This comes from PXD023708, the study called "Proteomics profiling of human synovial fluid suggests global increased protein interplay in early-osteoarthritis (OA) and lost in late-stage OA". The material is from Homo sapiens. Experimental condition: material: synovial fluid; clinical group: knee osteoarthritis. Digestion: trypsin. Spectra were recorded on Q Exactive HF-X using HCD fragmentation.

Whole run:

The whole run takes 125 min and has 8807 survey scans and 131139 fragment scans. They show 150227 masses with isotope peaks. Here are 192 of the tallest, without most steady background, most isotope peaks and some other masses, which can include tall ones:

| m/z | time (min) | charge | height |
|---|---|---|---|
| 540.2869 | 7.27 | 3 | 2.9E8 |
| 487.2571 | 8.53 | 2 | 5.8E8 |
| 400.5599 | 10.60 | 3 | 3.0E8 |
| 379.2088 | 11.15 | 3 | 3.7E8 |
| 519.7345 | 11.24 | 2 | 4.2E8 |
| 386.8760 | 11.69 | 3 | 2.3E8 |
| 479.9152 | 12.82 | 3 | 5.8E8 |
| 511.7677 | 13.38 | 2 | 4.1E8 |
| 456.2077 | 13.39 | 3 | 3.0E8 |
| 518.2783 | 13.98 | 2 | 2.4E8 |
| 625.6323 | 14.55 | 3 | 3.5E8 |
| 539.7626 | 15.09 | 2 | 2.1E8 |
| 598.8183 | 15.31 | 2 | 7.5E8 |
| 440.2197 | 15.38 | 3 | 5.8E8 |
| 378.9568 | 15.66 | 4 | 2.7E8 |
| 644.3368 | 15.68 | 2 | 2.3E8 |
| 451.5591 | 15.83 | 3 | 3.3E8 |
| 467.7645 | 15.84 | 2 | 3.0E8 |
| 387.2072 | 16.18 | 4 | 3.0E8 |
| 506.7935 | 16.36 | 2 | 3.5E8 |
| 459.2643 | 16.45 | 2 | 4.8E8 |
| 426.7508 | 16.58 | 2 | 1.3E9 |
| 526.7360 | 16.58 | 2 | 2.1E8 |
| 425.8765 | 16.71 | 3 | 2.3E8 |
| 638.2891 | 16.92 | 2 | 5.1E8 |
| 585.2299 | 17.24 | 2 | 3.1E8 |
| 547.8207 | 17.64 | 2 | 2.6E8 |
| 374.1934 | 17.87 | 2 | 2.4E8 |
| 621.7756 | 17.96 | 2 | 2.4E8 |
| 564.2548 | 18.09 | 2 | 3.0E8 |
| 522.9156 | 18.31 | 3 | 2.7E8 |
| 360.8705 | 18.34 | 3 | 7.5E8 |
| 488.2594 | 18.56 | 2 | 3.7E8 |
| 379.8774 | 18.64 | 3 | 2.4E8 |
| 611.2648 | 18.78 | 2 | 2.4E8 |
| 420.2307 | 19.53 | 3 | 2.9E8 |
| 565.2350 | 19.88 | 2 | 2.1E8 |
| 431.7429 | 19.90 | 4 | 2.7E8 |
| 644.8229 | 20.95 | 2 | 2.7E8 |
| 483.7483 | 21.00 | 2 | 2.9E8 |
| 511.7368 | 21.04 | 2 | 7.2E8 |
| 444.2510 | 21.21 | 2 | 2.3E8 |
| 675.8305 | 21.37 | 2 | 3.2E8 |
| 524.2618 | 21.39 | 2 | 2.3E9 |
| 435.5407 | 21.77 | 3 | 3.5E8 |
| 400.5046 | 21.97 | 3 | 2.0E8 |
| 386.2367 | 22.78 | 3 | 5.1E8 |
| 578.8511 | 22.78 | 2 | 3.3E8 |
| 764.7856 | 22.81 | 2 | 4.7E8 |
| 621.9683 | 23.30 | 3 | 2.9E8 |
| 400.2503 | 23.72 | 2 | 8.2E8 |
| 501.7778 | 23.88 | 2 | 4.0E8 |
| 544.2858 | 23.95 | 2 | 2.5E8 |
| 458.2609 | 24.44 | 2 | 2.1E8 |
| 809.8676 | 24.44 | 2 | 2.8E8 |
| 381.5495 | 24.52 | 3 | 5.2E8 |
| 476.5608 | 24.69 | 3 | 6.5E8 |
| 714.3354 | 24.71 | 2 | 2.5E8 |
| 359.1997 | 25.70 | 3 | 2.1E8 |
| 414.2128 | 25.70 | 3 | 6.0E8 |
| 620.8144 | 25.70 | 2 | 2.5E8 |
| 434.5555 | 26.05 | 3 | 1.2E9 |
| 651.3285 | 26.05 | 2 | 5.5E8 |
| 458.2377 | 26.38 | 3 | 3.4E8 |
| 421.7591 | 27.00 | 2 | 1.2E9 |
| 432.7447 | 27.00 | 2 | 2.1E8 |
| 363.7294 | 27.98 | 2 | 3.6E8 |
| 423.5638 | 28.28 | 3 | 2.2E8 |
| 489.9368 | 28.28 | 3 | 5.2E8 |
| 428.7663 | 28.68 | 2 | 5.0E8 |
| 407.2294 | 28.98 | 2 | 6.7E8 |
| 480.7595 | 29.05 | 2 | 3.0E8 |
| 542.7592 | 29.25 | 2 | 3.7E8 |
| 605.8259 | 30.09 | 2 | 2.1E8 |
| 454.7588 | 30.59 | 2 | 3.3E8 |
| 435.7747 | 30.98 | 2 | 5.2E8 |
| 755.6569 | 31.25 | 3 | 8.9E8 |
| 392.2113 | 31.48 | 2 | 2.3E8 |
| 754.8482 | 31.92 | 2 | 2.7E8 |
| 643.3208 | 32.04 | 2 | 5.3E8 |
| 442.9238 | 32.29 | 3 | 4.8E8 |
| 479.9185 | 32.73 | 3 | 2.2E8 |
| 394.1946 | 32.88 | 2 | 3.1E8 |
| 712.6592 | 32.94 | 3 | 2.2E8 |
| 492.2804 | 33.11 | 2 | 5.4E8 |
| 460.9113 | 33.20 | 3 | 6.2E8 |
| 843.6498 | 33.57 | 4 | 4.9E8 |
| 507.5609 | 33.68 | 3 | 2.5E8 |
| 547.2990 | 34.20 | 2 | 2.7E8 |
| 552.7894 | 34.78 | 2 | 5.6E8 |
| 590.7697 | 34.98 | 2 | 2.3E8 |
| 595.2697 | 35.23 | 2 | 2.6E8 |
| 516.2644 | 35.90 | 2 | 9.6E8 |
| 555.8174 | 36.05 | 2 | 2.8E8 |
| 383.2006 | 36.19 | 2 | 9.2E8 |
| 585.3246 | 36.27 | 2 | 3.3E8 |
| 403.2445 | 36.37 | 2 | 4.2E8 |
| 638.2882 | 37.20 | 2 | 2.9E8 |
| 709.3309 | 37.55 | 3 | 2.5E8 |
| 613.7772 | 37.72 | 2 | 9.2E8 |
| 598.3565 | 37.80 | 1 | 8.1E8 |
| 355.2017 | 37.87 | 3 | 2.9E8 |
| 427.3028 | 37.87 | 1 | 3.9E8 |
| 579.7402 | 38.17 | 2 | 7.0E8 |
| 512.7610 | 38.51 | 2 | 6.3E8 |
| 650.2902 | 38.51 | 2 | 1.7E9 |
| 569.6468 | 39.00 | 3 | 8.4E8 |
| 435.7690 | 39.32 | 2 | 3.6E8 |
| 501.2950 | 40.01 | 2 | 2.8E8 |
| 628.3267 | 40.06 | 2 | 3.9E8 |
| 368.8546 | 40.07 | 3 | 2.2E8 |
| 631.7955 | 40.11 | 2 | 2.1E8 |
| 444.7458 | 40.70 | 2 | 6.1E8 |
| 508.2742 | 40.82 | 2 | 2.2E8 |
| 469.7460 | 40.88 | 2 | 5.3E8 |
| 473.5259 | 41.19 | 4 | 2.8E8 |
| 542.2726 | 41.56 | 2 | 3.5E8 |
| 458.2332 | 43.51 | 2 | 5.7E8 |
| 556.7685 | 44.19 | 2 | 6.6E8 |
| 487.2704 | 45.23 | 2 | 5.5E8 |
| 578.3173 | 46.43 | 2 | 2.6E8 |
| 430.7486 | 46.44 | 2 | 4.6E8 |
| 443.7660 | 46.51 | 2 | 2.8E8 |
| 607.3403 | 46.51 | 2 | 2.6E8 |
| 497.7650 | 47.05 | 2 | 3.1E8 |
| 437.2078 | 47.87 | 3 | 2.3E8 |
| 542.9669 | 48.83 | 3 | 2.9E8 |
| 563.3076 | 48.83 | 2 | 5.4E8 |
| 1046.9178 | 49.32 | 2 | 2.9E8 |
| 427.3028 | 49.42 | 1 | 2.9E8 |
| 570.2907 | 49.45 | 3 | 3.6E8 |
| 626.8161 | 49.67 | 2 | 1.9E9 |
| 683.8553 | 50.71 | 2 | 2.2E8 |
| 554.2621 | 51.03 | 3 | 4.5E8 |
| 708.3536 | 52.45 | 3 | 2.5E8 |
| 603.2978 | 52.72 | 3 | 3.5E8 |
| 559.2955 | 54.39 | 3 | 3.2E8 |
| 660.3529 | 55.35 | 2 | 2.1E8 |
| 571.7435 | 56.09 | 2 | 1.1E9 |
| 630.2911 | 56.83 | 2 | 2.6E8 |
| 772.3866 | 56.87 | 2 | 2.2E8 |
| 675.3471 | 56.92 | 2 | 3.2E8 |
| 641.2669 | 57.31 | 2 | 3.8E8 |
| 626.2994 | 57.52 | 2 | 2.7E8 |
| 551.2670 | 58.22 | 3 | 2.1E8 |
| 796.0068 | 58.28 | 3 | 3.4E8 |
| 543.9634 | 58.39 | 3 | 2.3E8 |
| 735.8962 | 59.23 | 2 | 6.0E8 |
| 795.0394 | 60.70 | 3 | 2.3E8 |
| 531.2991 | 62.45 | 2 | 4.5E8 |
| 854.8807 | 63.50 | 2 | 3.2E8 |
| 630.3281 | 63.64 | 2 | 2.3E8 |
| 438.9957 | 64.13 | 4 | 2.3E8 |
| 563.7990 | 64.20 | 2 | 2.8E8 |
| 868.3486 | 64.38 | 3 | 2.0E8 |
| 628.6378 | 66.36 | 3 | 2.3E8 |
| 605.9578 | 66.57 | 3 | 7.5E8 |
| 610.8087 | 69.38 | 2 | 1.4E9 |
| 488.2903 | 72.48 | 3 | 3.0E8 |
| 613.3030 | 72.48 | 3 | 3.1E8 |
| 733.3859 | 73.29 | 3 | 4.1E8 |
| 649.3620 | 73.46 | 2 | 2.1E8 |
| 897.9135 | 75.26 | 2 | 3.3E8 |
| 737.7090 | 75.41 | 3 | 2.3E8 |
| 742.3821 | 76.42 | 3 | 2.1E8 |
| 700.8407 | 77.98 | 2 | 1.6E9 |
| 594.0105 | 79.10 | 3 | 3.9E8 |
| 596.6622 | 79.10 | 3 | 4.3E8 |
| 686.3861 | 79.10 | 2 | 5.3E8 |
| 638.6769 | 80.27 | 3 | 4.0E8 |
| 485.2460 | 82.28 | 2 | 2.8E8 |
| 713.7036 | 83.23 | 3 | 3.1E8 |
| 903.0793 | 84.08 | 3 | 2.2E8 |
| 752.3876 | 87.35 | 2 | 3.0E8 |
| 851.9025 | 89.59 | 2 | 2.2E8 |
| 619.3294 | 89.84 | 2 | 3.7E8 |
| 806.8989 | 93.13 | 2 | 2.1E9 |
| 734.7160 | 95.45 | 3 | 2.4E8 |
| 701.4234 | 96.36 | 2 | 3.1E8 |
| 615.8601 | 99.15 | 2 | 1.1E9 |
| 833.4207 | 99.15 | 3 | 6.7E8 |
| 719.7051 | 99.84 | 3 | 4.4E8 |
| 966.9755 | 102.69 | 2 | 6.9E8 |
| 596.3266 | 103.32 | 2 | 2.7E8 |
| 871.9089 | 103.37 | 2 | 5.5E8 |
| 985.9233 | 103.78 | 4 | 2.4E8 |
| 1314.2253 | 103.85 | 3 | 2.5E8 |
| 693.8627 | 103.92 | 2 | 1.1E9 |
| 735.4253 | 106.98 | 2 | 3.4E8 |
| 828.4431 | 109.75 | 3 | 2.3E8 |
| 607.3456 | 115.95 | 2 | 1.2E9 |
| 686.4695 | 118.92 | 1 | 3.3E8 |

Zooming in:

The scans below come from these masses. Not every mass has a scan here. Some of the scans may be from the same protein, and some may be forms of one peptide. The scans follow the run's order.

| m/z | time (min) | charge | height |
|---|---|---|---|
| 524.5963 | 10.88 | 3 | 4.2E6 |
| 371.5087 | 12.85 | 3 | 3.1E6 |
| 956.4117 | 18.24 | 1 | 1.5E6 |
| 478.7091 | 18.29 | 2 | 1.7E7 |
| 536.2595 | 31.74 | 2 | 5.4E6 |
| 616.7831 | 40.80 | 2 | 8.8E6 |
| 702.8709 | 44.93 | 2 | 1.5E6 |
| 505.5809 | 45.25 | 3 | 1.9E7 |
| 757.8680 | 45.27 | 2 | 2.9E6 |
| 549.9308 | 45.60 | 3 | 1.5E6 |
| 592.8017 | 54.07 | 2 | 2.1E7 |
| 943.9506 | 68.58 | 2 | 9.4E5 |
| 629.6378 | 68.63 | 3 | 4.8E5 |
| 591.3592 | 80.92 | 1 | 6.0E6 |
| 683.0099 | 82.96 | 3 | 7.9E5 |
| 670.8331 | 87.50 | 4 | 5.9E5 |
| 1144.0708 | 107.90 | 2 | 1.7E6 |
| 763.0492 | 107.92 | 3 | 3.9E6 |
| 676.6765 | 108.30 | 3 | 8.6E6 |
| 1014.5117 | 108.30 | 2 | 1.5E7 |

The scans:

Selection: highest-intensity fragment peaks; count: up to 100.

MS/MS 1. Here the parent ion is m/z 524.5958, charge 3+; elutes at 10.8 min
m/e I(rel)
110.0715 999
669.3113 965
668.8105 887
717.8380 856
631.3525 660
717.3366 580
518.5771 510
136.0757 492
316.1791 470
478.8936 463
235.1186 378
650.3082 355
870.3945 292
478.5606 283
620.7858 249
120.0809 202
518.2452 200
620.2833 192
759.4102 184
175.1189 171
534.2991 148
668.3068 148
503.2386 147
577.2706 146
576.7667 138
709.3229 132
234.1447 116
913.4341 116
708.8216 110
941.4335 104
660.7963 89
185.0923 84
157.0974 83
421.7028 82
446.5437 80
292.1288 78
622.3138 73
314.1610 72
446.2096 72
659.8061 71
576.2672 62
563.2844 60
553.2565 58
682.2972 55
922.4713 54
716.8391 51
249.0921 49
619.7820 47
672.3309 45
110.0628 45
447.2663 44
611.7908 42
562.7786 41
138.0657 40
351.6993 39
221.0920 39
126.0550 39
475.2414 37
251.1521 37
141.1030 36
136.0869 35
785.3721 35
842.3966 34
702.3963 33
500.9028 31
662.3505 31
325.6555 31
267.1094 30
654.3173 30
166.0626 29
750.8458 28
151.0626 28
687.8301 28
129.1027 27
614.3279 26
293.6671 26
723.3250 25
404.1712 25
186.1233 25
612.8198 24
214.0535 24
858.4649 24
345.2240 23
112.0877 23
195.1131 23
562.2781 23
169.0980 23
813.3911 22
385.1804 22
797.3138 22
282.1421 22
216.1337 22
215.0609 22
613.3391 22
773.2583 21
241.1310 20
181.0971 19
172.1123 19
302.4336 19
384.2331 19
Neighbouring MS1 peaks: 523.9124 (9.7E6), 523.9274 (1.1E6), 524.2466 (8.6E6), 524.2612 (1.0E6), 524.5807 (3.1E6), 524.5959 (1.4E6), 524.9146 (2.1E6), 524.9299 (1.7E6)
Marked peaks: immonium R-17 at 112.09, immonium F at 120.08, immonium Y at 136.08, y1 at 175.12, int. YGA at 292.13, y5(2+) at 316.18, b5(2+) at 325.66, y6(2+) at 351.70, b3 at 404.17, y3 at 447.27, a4 at 475.24, b4 at 503.24, y4 at 534.30, y5-18 at 613.34, y5-17 at 614.33, a5 at 622.31, y5 at 631.35, b5 at 650.31, y6 at 702.40, y7 at 759.41, a7 at 842.40, b7 at 870.39, a8 at 913.43, y8 at 922.47, b8 at 941.43
Best hit: RC[Carbamidomethyl]SVFYGAPSK[Carbamidomethyl]SR
Probability correct: 75%

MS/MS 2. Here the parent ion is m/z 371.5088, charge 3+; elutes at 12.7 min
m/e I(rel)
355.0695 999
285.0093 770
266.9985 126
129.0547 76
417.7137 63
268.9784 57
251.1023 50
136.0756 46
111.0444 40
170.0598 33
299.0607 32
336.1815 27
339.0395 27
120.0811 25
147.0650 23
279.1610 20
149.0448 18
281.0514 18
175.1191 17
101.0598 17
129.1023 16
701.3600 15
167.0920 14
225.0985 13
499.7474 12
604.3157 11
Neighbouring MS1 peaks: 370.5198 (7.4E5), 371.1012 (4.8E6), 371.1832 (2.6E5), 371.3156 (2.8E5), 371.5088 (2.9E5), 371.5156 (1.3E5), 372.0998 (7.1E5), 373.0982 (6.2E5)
Marked peaks: immonium Y at 136.08, y1 at 175.12, a2 at 251.10, y4(2+) at 279.16, y5(2+) at 336.18, y6(2+) at 417.71
Best hit: DYYNPERR
Probability correct: 85%

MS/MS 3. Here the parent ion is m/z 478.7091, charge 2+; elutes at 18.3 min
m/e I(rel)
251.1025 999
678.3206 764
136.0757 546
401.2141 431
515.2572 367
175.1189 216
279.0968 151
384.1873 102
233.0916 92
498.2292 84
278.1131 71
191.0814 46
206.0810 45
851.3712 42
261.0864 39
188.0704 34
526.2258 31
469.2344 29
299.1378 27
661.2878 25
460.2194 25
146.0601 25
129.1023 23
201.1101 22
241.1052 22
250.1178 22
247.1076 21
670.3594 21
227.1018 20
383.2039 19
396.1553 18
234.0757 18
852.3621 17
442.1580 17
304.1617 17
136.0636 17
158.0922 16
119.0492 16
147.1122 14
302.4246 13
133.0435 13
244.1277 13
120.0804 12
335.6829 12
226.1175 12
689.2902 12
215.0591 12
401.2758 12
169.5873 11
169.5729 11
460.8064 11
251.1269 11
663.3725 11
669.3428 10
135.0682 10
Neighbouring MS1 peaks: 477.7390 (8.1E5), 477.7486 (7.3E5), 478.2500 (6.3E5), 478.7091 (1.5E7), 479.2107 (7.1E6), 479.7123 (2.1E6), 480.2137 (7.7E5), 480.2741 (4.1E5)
Marked peaks: immonium Y at 136.08, y1-17 at 158.09, y1 at 175.12, int. PE at 227.10, int. YN-28 at 250.12, a2 at 251.10, b2-18 at 261.09, int. YN at 278.11, b2 at 279.10, y2 at 304.16, y3-18 at 383.20, y3-17 at 384.19, y3 at 401.21, b3 at 442.16, y4-17 at 498.23, y4 at 515.26, y5-17 at 661.29, y5 at 678.32
Best hit: DYYNPER
Probability correct: 99%

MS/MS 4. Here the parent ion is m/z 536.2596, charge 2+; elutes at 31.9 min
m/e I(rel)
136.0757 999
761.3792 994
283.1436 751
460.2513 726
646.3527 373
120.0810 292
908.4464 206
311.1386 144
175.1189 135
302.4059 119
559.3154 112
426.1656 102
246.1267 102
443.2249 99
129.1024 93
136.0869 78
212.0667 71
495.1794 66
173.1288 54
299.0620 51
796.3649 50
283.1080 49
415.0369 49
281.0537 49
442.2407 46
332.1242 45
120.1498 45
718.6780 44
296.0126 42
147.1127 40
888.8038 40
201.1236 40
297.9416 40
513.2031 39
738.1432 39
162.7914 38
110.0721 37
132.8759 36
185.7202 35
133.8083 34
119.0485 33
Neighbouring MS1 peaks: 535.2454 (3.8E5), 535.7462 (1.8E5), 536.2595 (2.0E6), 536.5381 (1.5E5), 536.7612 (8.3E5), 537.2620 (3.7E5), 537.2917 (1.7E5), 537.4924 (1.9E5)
Marked peaks: immonium F at 120.08, immonium Y at 136.08, y1 at 175.12, a2 at 283.14, b2 at 311.14, b3 at 426.17, y4-18 at 442.24, y4-17 at 443.22, y4 at 460.25, b4 at 513.20, y5 at 559.32, y6 at 646.35, y7 at 761.38, y8 at 908.45
Best hit: YFDSVPTSR
Probability correct: 99%

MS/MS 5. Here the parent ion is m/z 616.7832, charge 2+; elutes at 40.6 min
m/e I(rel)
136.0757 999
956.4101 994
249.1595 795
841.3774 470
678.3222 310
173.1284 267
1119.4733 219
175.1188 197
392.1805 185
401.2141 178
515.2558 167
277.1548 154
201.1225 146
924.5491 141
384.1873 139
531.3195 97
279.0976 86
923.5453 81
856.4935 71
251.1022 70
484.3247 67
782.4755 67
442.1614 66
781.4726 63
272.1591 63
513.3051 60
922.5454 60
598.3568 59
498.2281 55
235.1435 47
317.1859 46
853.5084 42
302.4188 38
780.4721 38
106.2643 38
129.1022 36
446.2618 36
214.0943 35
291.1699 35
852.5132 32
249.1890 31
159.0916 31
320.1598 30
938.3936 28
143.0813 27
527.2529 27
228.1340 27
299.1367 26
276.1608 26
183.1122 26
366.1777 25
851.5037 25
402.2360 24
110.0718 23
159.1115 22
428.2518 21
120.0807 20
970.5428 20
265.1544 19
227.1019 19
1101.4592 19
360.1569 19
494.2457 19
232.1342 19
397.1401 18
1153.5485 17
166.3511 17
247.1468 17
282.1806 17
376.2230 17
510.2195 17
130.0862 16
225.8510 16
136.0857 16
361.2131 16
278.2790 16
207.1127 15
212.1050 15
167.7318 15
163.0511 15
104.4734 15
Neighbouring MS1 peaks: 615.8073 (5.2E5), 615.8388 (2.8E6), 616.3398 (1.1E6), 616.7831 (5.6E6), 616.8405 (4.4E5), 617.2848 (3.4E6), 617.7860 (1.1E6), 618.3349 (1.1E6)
Against scan 3, this peptide measures about 276.15 Da heavier. The peaks in common include that scan's y1, y3, y4 and y5.
Marked peaks: immonium Y at 136.08, y1 at 175.12, int. NP at 212.11, int. PE at 227.10, a2 at 249.16, int. YD-28 at 251.10, b2 at 277.15, int. YD at 279.10, y3-17 at 384.19, b3 at 392.18, y3 at 401.21, int. YDY at 442.16, y4-17 at 498.23, y4 at 515.26, y5 at 678.32, y6 at 841.38, y7-18 at 938.39, y7 at 956.41, y8-18 at 1101.46, y8 at 1119.47
Best hit: LYDYYNPER
Probability correct: 99%

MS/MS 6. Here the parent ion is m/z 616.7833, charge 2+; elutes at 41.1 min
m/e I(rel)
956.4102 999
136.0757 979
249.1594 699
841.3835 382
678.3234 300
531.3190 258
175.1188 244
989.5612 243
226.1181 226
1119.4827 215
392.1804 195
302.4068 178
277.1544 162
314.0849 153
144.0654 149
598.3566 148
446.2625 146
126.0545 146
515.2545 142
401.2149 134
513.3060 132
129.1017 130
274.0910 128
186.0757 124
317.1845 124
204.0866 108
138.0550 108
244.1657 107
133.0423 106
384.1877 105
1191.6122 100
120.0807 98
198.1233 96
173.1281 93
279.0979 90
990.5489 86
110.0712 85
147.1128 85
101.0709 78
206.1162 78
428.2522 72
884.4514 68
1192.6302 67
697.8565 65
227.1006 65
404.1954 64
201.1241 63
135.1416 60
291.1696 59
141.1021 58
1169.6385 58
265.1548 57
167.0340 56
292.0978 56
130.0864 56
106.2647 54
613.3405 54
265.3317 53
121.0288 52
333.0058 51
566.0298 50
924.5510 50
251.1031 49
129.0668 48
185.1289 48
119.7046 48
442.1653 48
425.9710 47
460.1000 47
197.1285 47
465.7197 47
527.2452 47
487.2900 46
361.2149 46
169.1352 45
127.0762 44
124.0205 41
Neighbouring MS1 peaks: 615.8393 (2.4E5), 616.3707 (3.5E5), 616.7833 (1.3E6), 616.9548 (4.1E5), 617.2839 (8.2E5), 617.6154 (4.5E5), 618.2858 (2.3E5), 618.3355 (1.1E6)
The same precursor as scan 5. Recurring here: scan 5's b3, y1, y3, y4, y5, y6, y7 and y8.
Marked peaks: immonium Y at 136.08, y1 at 175.12, int. PE at 227.10, a2 at 249.16, int. YD-28 at 251.10, b2 at 277.15, int. YD at 279.10, y3-17 at 384.19, b3 at 392.18, y3 at 401.21, y4 at 515.25, y5 at 678.32, y6 at 841.38, y7 at 956.41, y8 at 1119.48
Best hit: LYDYYNPER
Probability correct: 99%

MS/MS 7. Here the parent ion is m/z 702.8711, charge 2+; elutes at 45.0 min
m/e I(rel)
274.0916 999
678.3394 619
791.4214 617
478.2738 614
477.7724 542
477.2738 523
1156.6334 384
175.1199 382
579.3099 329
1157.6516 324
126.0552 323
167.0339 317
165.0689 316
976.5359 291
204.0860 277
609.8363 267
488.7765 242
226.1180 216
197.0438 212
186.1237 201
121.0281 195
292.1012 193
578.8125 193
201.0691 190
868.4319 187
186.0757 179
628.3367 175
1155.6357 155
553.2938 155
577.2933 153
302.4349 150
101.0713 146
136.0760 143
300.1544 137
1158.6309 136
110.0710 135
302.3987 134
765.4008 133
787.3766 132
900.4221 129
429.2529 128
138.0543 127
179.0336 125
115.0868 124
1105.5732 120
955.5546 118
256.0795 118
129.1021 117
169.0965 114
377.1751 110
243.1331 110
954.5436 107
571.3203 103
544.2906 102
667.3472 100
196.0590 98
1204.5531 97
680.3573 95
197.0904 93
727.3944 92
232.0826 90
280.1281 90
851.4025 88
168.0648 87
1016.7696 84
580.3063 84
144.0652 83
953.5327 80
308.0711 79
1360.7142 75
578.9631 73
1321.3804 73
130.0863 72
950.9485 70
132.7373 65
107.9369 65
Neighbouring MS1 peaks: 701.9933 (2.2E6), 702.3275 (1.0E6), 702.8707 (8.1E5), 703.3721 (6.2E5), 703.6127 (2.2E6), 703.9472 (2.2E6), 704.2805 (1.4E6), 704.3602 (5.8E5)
Marked peaks: y1 at 175.12, b3 at 300.15, y3 at 377.18, y8(2+) at 488.78, y9-18(2+) at 544.29, y9(2+) at 553.29, y5 at 577.29, y10(2+) at 609.84, y11(2+) at 667.35, y6 at 678.34, b6 at 727.39, y7 at 791.42, y8 at 976.54, y9 at 1105.57
Best hit: ADLEK[Carbamidomethyl]LTSLSDR
Probability correct: 75%

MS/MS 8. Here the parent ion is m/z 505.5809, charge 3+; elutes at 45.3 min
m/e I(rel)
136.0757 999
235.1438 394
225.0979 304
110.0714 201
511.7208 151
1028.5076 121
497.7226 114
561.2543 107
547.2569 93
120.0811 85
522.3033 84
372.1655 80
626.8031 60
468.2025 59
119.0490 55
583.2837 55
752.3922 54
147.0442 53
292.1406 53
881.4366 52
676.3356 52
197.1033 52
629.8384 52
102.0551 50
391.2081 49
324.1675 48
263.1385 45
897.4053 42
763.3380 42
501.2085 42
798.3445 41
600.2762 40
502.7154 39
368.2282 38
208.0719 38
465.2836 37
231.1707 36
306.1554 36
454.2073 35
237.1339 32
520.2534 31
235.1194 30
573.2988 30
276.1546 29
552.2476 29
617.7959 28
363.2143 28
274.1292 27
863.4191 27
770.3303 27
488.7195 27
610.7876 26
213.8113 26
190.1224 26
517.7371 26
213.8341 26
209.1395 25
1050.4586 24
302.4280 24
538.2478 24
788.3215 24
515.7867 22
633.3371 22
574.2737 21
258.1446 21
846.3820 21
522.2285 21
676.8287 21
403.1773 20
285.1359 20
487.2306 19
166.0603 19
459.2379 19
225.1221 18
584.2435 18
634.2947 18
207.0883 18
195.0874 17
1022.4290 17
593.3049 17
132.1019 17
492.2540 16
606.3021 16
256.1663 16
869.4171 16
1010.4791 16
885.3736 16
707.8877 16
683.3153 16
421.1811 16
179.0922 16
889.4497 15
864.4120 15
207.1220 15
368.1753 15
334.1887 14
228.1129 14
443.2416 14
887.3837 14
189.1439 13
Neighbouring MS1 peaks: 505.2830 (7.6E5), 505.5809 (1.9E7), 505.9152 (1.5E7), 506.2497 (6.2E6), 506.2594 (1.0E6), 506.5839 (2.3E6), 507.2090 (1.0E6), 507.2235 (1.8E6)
Marked peaks: immonium E at 102.06, immonium H at 110.07, immonium F at 120.08, y1 at 132.10, immonium Y at 136.08, int. SH-28 at 197.10, int. SH-18 at 207.09, int. PH-28 at 207.12, int. HV-28 at 209.14, int. SH at 225.10, y2 at 231.17, int. PH at 235.12, a2 at 235.14, int. HV at 237.13, b2 at 263.14, int. HF at 285.14, int. GPH at 292.14, int. VSH-18 at 306.16, int. VSH at 324.17, int. PHV at 334.19, y3 at 368.23, int. SHF at 372.17, int. GPHV at 391.21, int. EGPH at 421.18, a4 at 459.24, y4 at 465.28, b4 at 487.23, int. SHFE at 501.21, y5 at 522.30, y10-18(2+) at 574.27, y10(2+) at 583.28, a5 at 606.30, y11-18(2+) at 617.80, y11(2+) at 626.80, y6-18 at 633.34, b5 at 634.29, y12(2+) at 676.34, b12-18(2+) at 683.32, y7 at 752.39, b6 at 763.34, b7-18 at 846.38, y8-18 at 863.42, y8 at 881.44, y9-18 at 1010.48, y9 at 1028.51, b9 at 1050.46
Best hit: YVSHFETEGPHVL
Probability correct: 99%

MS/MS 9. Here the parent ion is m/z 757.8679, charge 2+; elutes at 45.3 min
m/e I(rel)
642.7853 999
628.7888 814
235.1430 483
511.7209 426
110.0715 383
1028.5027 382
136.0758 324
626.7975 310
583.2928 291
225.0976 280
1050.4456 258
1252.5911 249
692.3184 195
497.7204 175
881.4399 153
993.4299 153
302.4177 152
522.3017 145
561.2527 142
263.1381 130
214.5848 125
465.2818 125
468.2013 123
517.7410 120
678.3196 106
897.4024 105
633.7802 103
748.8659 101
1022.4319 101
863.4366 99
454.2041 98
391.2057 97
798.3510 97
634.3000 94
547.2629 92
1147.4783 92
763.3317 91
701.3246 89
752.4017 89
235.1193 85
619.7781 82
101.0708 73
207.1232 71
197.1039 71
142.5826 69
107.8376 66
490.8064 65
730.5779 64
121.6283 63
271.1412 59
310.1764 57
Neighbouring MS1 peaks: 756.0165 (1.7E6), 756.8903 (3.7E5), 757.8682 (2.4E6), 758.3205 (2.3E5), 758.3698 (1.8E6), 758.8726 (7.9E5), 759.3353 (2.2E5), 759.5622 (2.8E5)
Same neutral mass as scan 8, at another charge and at about the same time. The peaks in common include scan 8's b5, b6, b9, y4, y5, y8, y9 and y11(2+).
Marked peaks: immonium H at 110.07, immonium Y at 136.08, int. SH-28 at 197.10, int. PH-28 at 207.12, int. SH at 225.10, int. PH at 235.12, a2 at 235.14, b2 at 263.14, int. GPHV at 391.21, y4 at 465.28, y5 at 522.30, y11(2+) at 626.80, b11-18(2+) at 633.78, b5 at 634.30, b11(2+) at 642.79, b12(2+) at 692.32, precursor-18(2+) at 748.87, b6 at 763.33, y8 at 881.44, b8 at 993.43, y9 at 1028.50, b9 at 1050.45, y11 at 1252.59
Best hit: YVSHFETEGPHVL
Probability correct: 99%

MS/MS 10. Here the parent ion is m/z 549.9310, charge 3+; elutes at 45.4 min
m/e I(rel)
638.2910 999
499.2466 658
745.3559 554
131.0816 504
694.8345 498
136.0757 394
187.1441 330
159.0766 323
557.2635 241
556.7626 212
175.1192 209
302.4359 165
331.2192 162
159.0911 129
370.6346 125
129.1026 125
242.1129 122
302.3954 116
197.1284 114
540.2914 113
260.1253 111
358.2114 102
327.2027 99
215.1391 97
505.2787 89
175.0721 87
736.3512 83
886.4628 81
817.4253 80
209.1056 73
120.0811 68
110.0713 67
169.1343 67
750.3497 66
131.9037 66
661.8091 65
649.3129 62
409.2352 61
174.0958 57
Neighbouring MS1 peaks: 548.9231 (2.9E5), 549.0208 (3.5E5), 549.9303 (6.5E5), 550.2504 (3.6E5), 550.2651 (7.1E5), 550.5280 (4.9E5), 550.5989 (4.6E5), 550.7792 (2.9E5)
Marked peaks: a2 at 131.08, immonium Y at 136.08, b2 at 159.08, y1 at 175.12, int. TL-28 at 187.14, int. TL-18 at 197.13, int. TL at 215.14, b3-18 at 242.11, b3 at 260.13, y2 at 331.22, y7(2+) at 499.25, y4-17 at 540.29, y8(2+) at 556.76, y8(2+) M+1 at 557.26, y9(2+) at 638.29, y10(2+) at 694.83, y11-18(2+) at 736.35, y11(2+) at 745.36
Best hit: SATLYDYYNPERR
Probability correct: 99%

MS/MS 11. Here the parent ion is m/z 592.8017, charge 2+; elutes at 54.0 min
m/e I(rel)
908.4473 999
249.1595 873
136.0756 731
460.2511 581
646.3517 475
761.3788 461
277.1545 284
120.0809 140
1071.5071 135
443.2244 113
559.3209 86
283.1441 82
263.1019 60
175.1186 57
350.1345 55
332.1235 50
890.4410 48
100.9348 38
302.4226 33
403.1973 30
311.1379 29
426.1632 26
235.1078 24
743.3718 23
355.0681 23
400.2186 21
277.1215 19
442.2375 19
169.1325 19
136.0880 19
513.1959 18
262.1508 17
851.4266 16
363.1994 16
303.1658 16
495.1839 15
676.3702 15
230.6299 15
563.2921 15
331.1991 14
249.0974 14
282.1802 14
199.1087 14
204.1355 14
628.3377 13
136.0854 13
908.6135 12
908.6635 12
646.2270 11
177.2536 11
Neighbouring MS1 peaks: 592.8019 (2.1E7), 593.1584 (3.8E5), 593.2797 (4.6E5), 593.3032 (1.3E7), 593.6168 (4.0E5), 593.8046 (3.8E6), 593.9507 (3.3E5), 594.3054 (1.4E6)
Compared with scan 4, this peptide measures about 113.08 Da heavier. Recurring here: scan 4's y1, y4, y5, y6, y7 and y8.
Marked peaks: immonium F at 120.08, immonium Y at 136.08, y1 at 175.12, int. PT at 199.11, int. FD-28 at 235.11, a2 at 249.16, y2 at 262.15, int. FD at 263.10, b2 at 277.15, int. YF-28 at 283.14, int. YF at 311.14, int. FDS-18 at 332.12, int. FDS at 350.13, y3 at 363.20, int. YFD at 426.16, y4-18 at 442.24, y4-17 at 443.22, y4 at 460.25, int. YFDS at 513.20, y5 at 559.32, y6-18 at 628.34, y6 at 646.35, y7-18 at 743.37, y7 at 761.38, y8-18 at 890.44, y8 at 908.45, y9 at 1071.51
Best hit: LYFDSVPTSR
Probability correct: 99%

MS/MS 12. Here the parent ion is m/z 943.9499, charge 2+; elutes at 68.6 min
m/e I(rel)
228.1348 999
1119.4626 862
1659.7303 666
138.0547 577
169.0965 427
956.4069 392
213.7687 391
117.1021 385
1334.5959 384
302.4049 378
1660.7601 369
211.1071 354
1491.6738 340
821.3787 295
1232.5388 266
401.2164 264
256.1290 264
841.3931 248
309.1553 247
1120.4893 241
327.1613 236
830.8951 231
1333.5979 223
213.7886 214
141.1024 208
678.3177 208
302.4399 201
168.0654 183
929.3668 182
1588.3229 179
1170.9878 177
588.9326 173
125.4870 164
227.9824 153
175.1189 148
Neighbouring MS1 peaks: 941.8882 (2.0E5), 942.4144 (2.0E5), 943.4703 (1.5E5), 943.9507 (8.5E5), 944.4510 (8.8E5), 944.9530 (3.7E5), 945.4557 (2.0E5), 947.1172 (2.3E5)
Relative to scan 6, the neutral mass is about 654.33 Da heavier. Shared peaks include that scan's y1, y3, y5, y6, y7 and y8.
Marked peaks: int. PA-28 at 141.10, int. PA at 169.10, y1 at 175.12, b2-17 at 211.11, b2 at 228.13, int. PAS at 256.13, y3 at 401.22, y5 at 678.32, y14-18(2+) at 821.38, y6 at 841.39, y7 at 956.41, y8 at 1119.46, y9 at 1232.54, y10 at 1333.60, y12 at 1491.67
Best hit: VQPASATLYDYYNPER
Probability correct: 99%

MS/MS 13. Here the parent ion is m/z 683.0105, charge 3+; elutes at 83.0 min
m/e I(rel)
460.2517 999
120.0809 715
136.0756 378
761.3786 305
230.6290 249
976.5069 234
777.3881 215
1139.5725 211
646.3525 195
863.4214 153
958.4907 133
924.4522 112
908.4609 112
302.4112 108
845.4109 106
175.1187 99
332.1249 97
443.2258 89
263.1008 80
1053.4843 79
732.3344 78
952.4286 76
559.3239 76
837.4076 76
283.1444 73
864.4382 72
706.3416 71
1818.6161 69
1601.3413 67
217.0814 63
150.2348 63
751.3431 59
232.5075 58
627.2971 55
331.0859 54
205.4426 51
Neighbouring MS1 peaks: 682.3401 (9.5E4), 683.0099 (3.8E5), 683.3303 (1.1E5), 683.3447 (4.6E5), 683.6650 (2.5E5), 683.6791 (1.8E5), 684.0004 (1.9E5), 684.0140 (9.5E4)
Against scan 11, the neutral mass is about 862.42 Da heavier. Recurring here: scan 11's y1, y4, y5, y6 and y7. Moved by the same mass: that scan's b2 to 1139.57 (b10 here).
Marked peaks: immonium F at 120.08, immonium Y at 136.08, y1 at 175.12, y4(2+) at 230.63, int. FD at 263.10, y4-17 at 443.23, y4 at 460.25, y5 at 559.32, y6 at 646.35, b7-18 at 732.33, y7 at 761.38, b8-18 at 845.41, b8 at 863.42, b9-18 at 958.49, b9 at 976.51, b10 at 1139.57
Best hit: ETEGPHVLLYFDSVPTSR
Probability correct: 90%

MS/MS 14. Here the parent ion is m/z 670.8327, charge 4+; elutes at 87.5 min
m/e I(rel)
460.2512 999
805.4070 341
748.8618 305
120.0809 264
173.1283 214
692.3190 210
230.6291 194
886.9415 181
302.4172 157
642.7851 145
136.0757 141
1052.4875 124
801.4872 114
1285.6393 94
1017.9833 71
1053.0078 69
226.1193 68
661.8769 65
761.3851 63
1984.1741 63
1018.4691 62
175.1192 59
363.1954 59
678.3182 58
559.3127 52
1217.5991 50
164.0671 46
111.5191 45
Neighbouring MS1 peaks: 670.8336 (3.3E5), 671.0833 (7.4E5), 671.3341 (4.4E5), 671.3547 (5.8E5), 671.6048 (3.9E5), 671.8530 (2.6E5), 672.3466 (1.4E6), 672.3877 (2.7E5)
Against scan 13, the neutral mass is about 633.29 Da heavier. The peaks in common include that scan's y1, y4, y4(2+) and y7.
Marked peaks: immonium F at 120.08, immonium Y at 136.08, y1 at 175.12, y4(2+) at 230.63, y3 at 363.20, y4 at 460.25, b11(2+) at 642.79, b12(2+) at 692.32, b13(2+) at 748.86, y7 at 761.39, b14(2+) at 805.41, b15(2+) at 886.94, b17(2+) at 1017.98, b18-18(2+) at 1052.49
Best hit: YVSHFETEGPHVLLYFDSVPTSR
Probability correct: 99%

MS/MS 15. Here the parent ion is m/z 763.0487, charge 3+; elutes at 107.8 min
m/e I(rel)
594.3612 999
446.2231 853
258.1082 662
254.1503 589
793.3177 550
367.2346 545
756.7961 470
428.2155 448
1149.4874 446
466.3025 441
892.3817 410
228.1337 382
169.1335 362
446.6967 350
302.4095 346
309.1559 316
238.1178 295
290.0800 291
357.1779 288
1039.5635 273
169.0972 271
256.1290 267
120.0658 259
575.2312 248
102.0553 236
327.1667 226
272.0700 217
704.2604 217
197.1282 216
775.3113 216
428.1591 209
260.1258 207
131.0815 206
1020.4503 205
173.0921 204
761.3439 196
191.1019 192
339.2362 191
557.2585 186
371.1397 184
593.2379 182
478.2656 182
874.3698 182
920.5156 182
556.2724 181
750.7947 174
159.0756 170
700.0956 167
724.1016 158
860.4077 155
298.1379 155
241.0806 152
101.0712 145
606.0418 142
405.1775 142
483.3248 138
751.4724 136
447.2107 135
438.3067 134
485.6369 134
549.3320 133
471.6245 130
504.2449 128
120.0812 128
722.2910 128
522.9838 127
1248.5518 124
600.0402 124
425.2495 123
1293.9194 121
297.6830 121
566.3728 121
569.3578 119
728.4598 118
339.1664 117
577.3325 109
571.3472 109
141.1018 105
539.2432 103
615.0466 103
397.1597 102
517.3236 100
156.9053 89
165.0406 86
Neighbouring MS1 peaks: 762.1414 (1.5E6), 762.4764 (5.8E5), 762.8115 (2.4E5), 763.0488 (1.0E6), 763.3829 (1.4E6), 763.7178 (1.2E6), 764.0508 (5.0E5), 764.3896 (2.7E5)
Marked peaks: immonium Q at 101.07, a1 at 102.06, y1 at 120.07, immonium F at 120.08, y2-18 at 173.09, y2 at 191.10, int. PAS-18 at 238.12, int. PVG at 254.15, int. PAS at 256.13, y3-18 at 260.13, b2-18 at 272.07, b2 at 290.08, int. PASA at 327.17, int. VQE-18 at 339.17, int. VQE at 357.18, int. PVGL at 367.23, b3-18 at 371.14, int. GFEA at 405.18, b4-18 at 428.16, y5-18 at 428.22, y5 at 446.22, int. PVGLV at 466.30, y6-18 at 556.27, y6-17 at 557.26, b5-18 at 575.23, b5 at 593.24, int. PVGLVQ at 594.36, b6-18 at 704.26, b7-18 at 775.31, b7 at 793.32, b8-18 at 874.37, b8 at 892.38, b9 at 1020.45, y11 at 1039.56, b10 at 1149.49, b11 at 1248.55
Best hit: EC[Carbamidomethyl]VGFEAVQEVPVGLVQPASAT
Probability correct: 99%

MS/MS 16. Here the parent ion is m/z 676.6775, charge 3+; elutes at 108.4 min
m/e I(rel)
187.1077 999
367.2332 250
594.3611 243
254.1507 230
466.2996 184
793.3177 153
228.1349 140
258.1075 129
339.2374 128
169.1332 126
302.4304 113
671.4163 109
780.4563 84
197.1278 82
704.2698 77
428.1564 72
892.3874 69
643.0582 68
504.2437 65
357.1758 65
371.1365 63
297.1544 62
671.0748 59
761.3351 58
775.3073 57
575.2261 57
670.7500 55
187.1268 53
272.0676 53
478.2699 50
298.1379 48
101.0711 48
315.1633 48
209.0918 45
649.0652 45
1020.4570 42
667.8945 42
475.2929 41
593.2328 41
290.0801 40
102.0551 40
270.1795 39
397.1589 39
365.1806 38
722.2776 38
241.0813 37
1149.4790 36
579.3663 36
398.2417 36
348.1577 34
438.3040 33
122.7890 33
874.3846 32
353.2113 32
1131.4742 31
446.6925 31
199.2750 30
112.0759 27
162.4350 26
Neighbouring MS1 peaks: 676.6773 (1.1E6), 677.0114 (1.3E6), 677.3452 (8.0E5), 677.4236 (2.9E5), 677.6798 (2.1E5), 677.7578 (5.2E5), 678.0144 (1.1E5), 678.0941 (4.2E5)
Against scan 15, this peptide measures about 259.11 Da lighter. Shared peaks include that scan's b2, b5, b7, b8, b9 and b10. Moved by the same mass: scan 15's y5 to 187.11 (y2 here), y11 to 780.46 (y8 here).
Marked peaks: immonium Q at 101.07, a1 at 102.06, int. VP-28 at 169.13, y2 at 187.11, int. VP at 197.13, int. VQ at 228.13, int. PVG at 254.15, int. QE at 258.11, int. VGL at 270.18, b2-18 at 272.07, b2 at 290.08, y3-18 at 297.15, y3-17 at 298.14, y3 at 315.16, int. VQE at 357.18, int. PVGL at 367.23, b3-18 at 371.14, int. GLVQ at 398.24, b4-18 at 428.16, int. PVGLV at 466.30, b5-18 at 575.23, b5 at 593.23, int. PVGLVQ at 594.36, b6-18 at 704.27, b6 at 722.28, b7-18 at 775.31, y8 at 780.46, b7 at 793.32, b8-18 at 874.38, b8 at 892.39, b9 at 1020.46, b10-18 at 1131.47, b10 at 1149.48
Best hit: EC[Carbamidomethyl]VGFEAVQEVPVGLVQPA
Probability correct: 99%

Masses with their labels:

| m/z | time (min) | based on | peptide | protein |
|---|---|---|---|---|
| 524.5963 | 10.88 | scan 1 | RC[Carbamidomethyl]SVFYGAPSK[Carbamidomethyl]SR (uncertain) | C4B (or a close relative), if the peptide is right |
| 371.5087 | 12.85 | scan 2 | DYYNPERR | C4B (or a close relative) |
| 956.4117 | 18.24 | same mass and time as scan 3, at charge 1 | DYYNPER | C4B (or a close relative) |
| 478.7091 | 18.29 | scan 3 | DYYNPER | C4B (or a close relative) |
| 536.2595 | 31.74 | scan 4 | YFDSVPTSR | C4B (or a close relative) |
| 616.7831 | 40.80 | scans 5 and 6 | LYDYYNPER | C4B (or a close relative) |
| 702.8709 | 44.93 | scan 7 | ADLEK[Carbamidomethyl]LTSLSDR (uncertain) | C4B (or a close relative), if the peptide is right |
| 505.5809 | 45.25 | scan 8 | YVSHFETEGPHVL | C4B (or a close relative) |
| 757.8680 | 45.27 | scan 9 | YVSHFETEGPHVL | C4B (or a close relative) |
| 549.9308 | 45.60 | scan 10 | SATLYDYYNPERR | C4B (or a close relative) |
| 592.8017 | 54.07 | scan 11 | LYFDSVPTSR | C4B (or a close relative) |
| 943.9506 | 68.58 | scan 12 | VQPASATLYDYYNPER | C4B (or a close relative) |
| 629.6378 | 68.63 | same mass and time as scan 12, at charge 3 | VQPASATLYDYYNPER | C4B (or a close relative) |
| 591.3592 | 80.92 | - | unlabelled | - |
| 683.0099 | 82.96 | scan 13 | ETEGPHVLLYFDSVPTSR | C4B (or a close relative) |
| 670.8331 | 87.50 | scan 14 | YVSHFETEGPHVLLYFDSVPTSR | C4B (or a close relative) |
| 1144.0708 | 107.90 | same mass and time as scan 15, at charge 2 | EC[Carbamidomethyl]VGFEAVQEVPVGLVQPASAT | C4B (or a close relative) |
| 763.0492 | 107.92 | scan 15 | EC[Carbamidomethyl]VGFEAVQEVPVGLVQPASAT | C4B (or a close relative) |
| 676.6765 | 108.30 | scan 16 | EC[Carbamidomethyl]VGFEAVQEVPVGLVQPA | C4B (or a close relative) |
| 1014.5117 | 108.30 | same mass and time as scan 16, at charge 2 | EC[Carbamidomethyl]VGFEAVQEVPVGLVQPA | C4B (or a close relative) |

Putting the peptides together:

- Scans 2, 3, 4, 5, 6, 8, 9, 10, 11, 12, 13, 14, 15 and 16: 12 peptides of Complement C4-B (C4B, P0C0L5). These scans cover residues 1511-1565 of its 1744 residues. Each could also come from a close relative. Scans 1 and 7 may belong here too.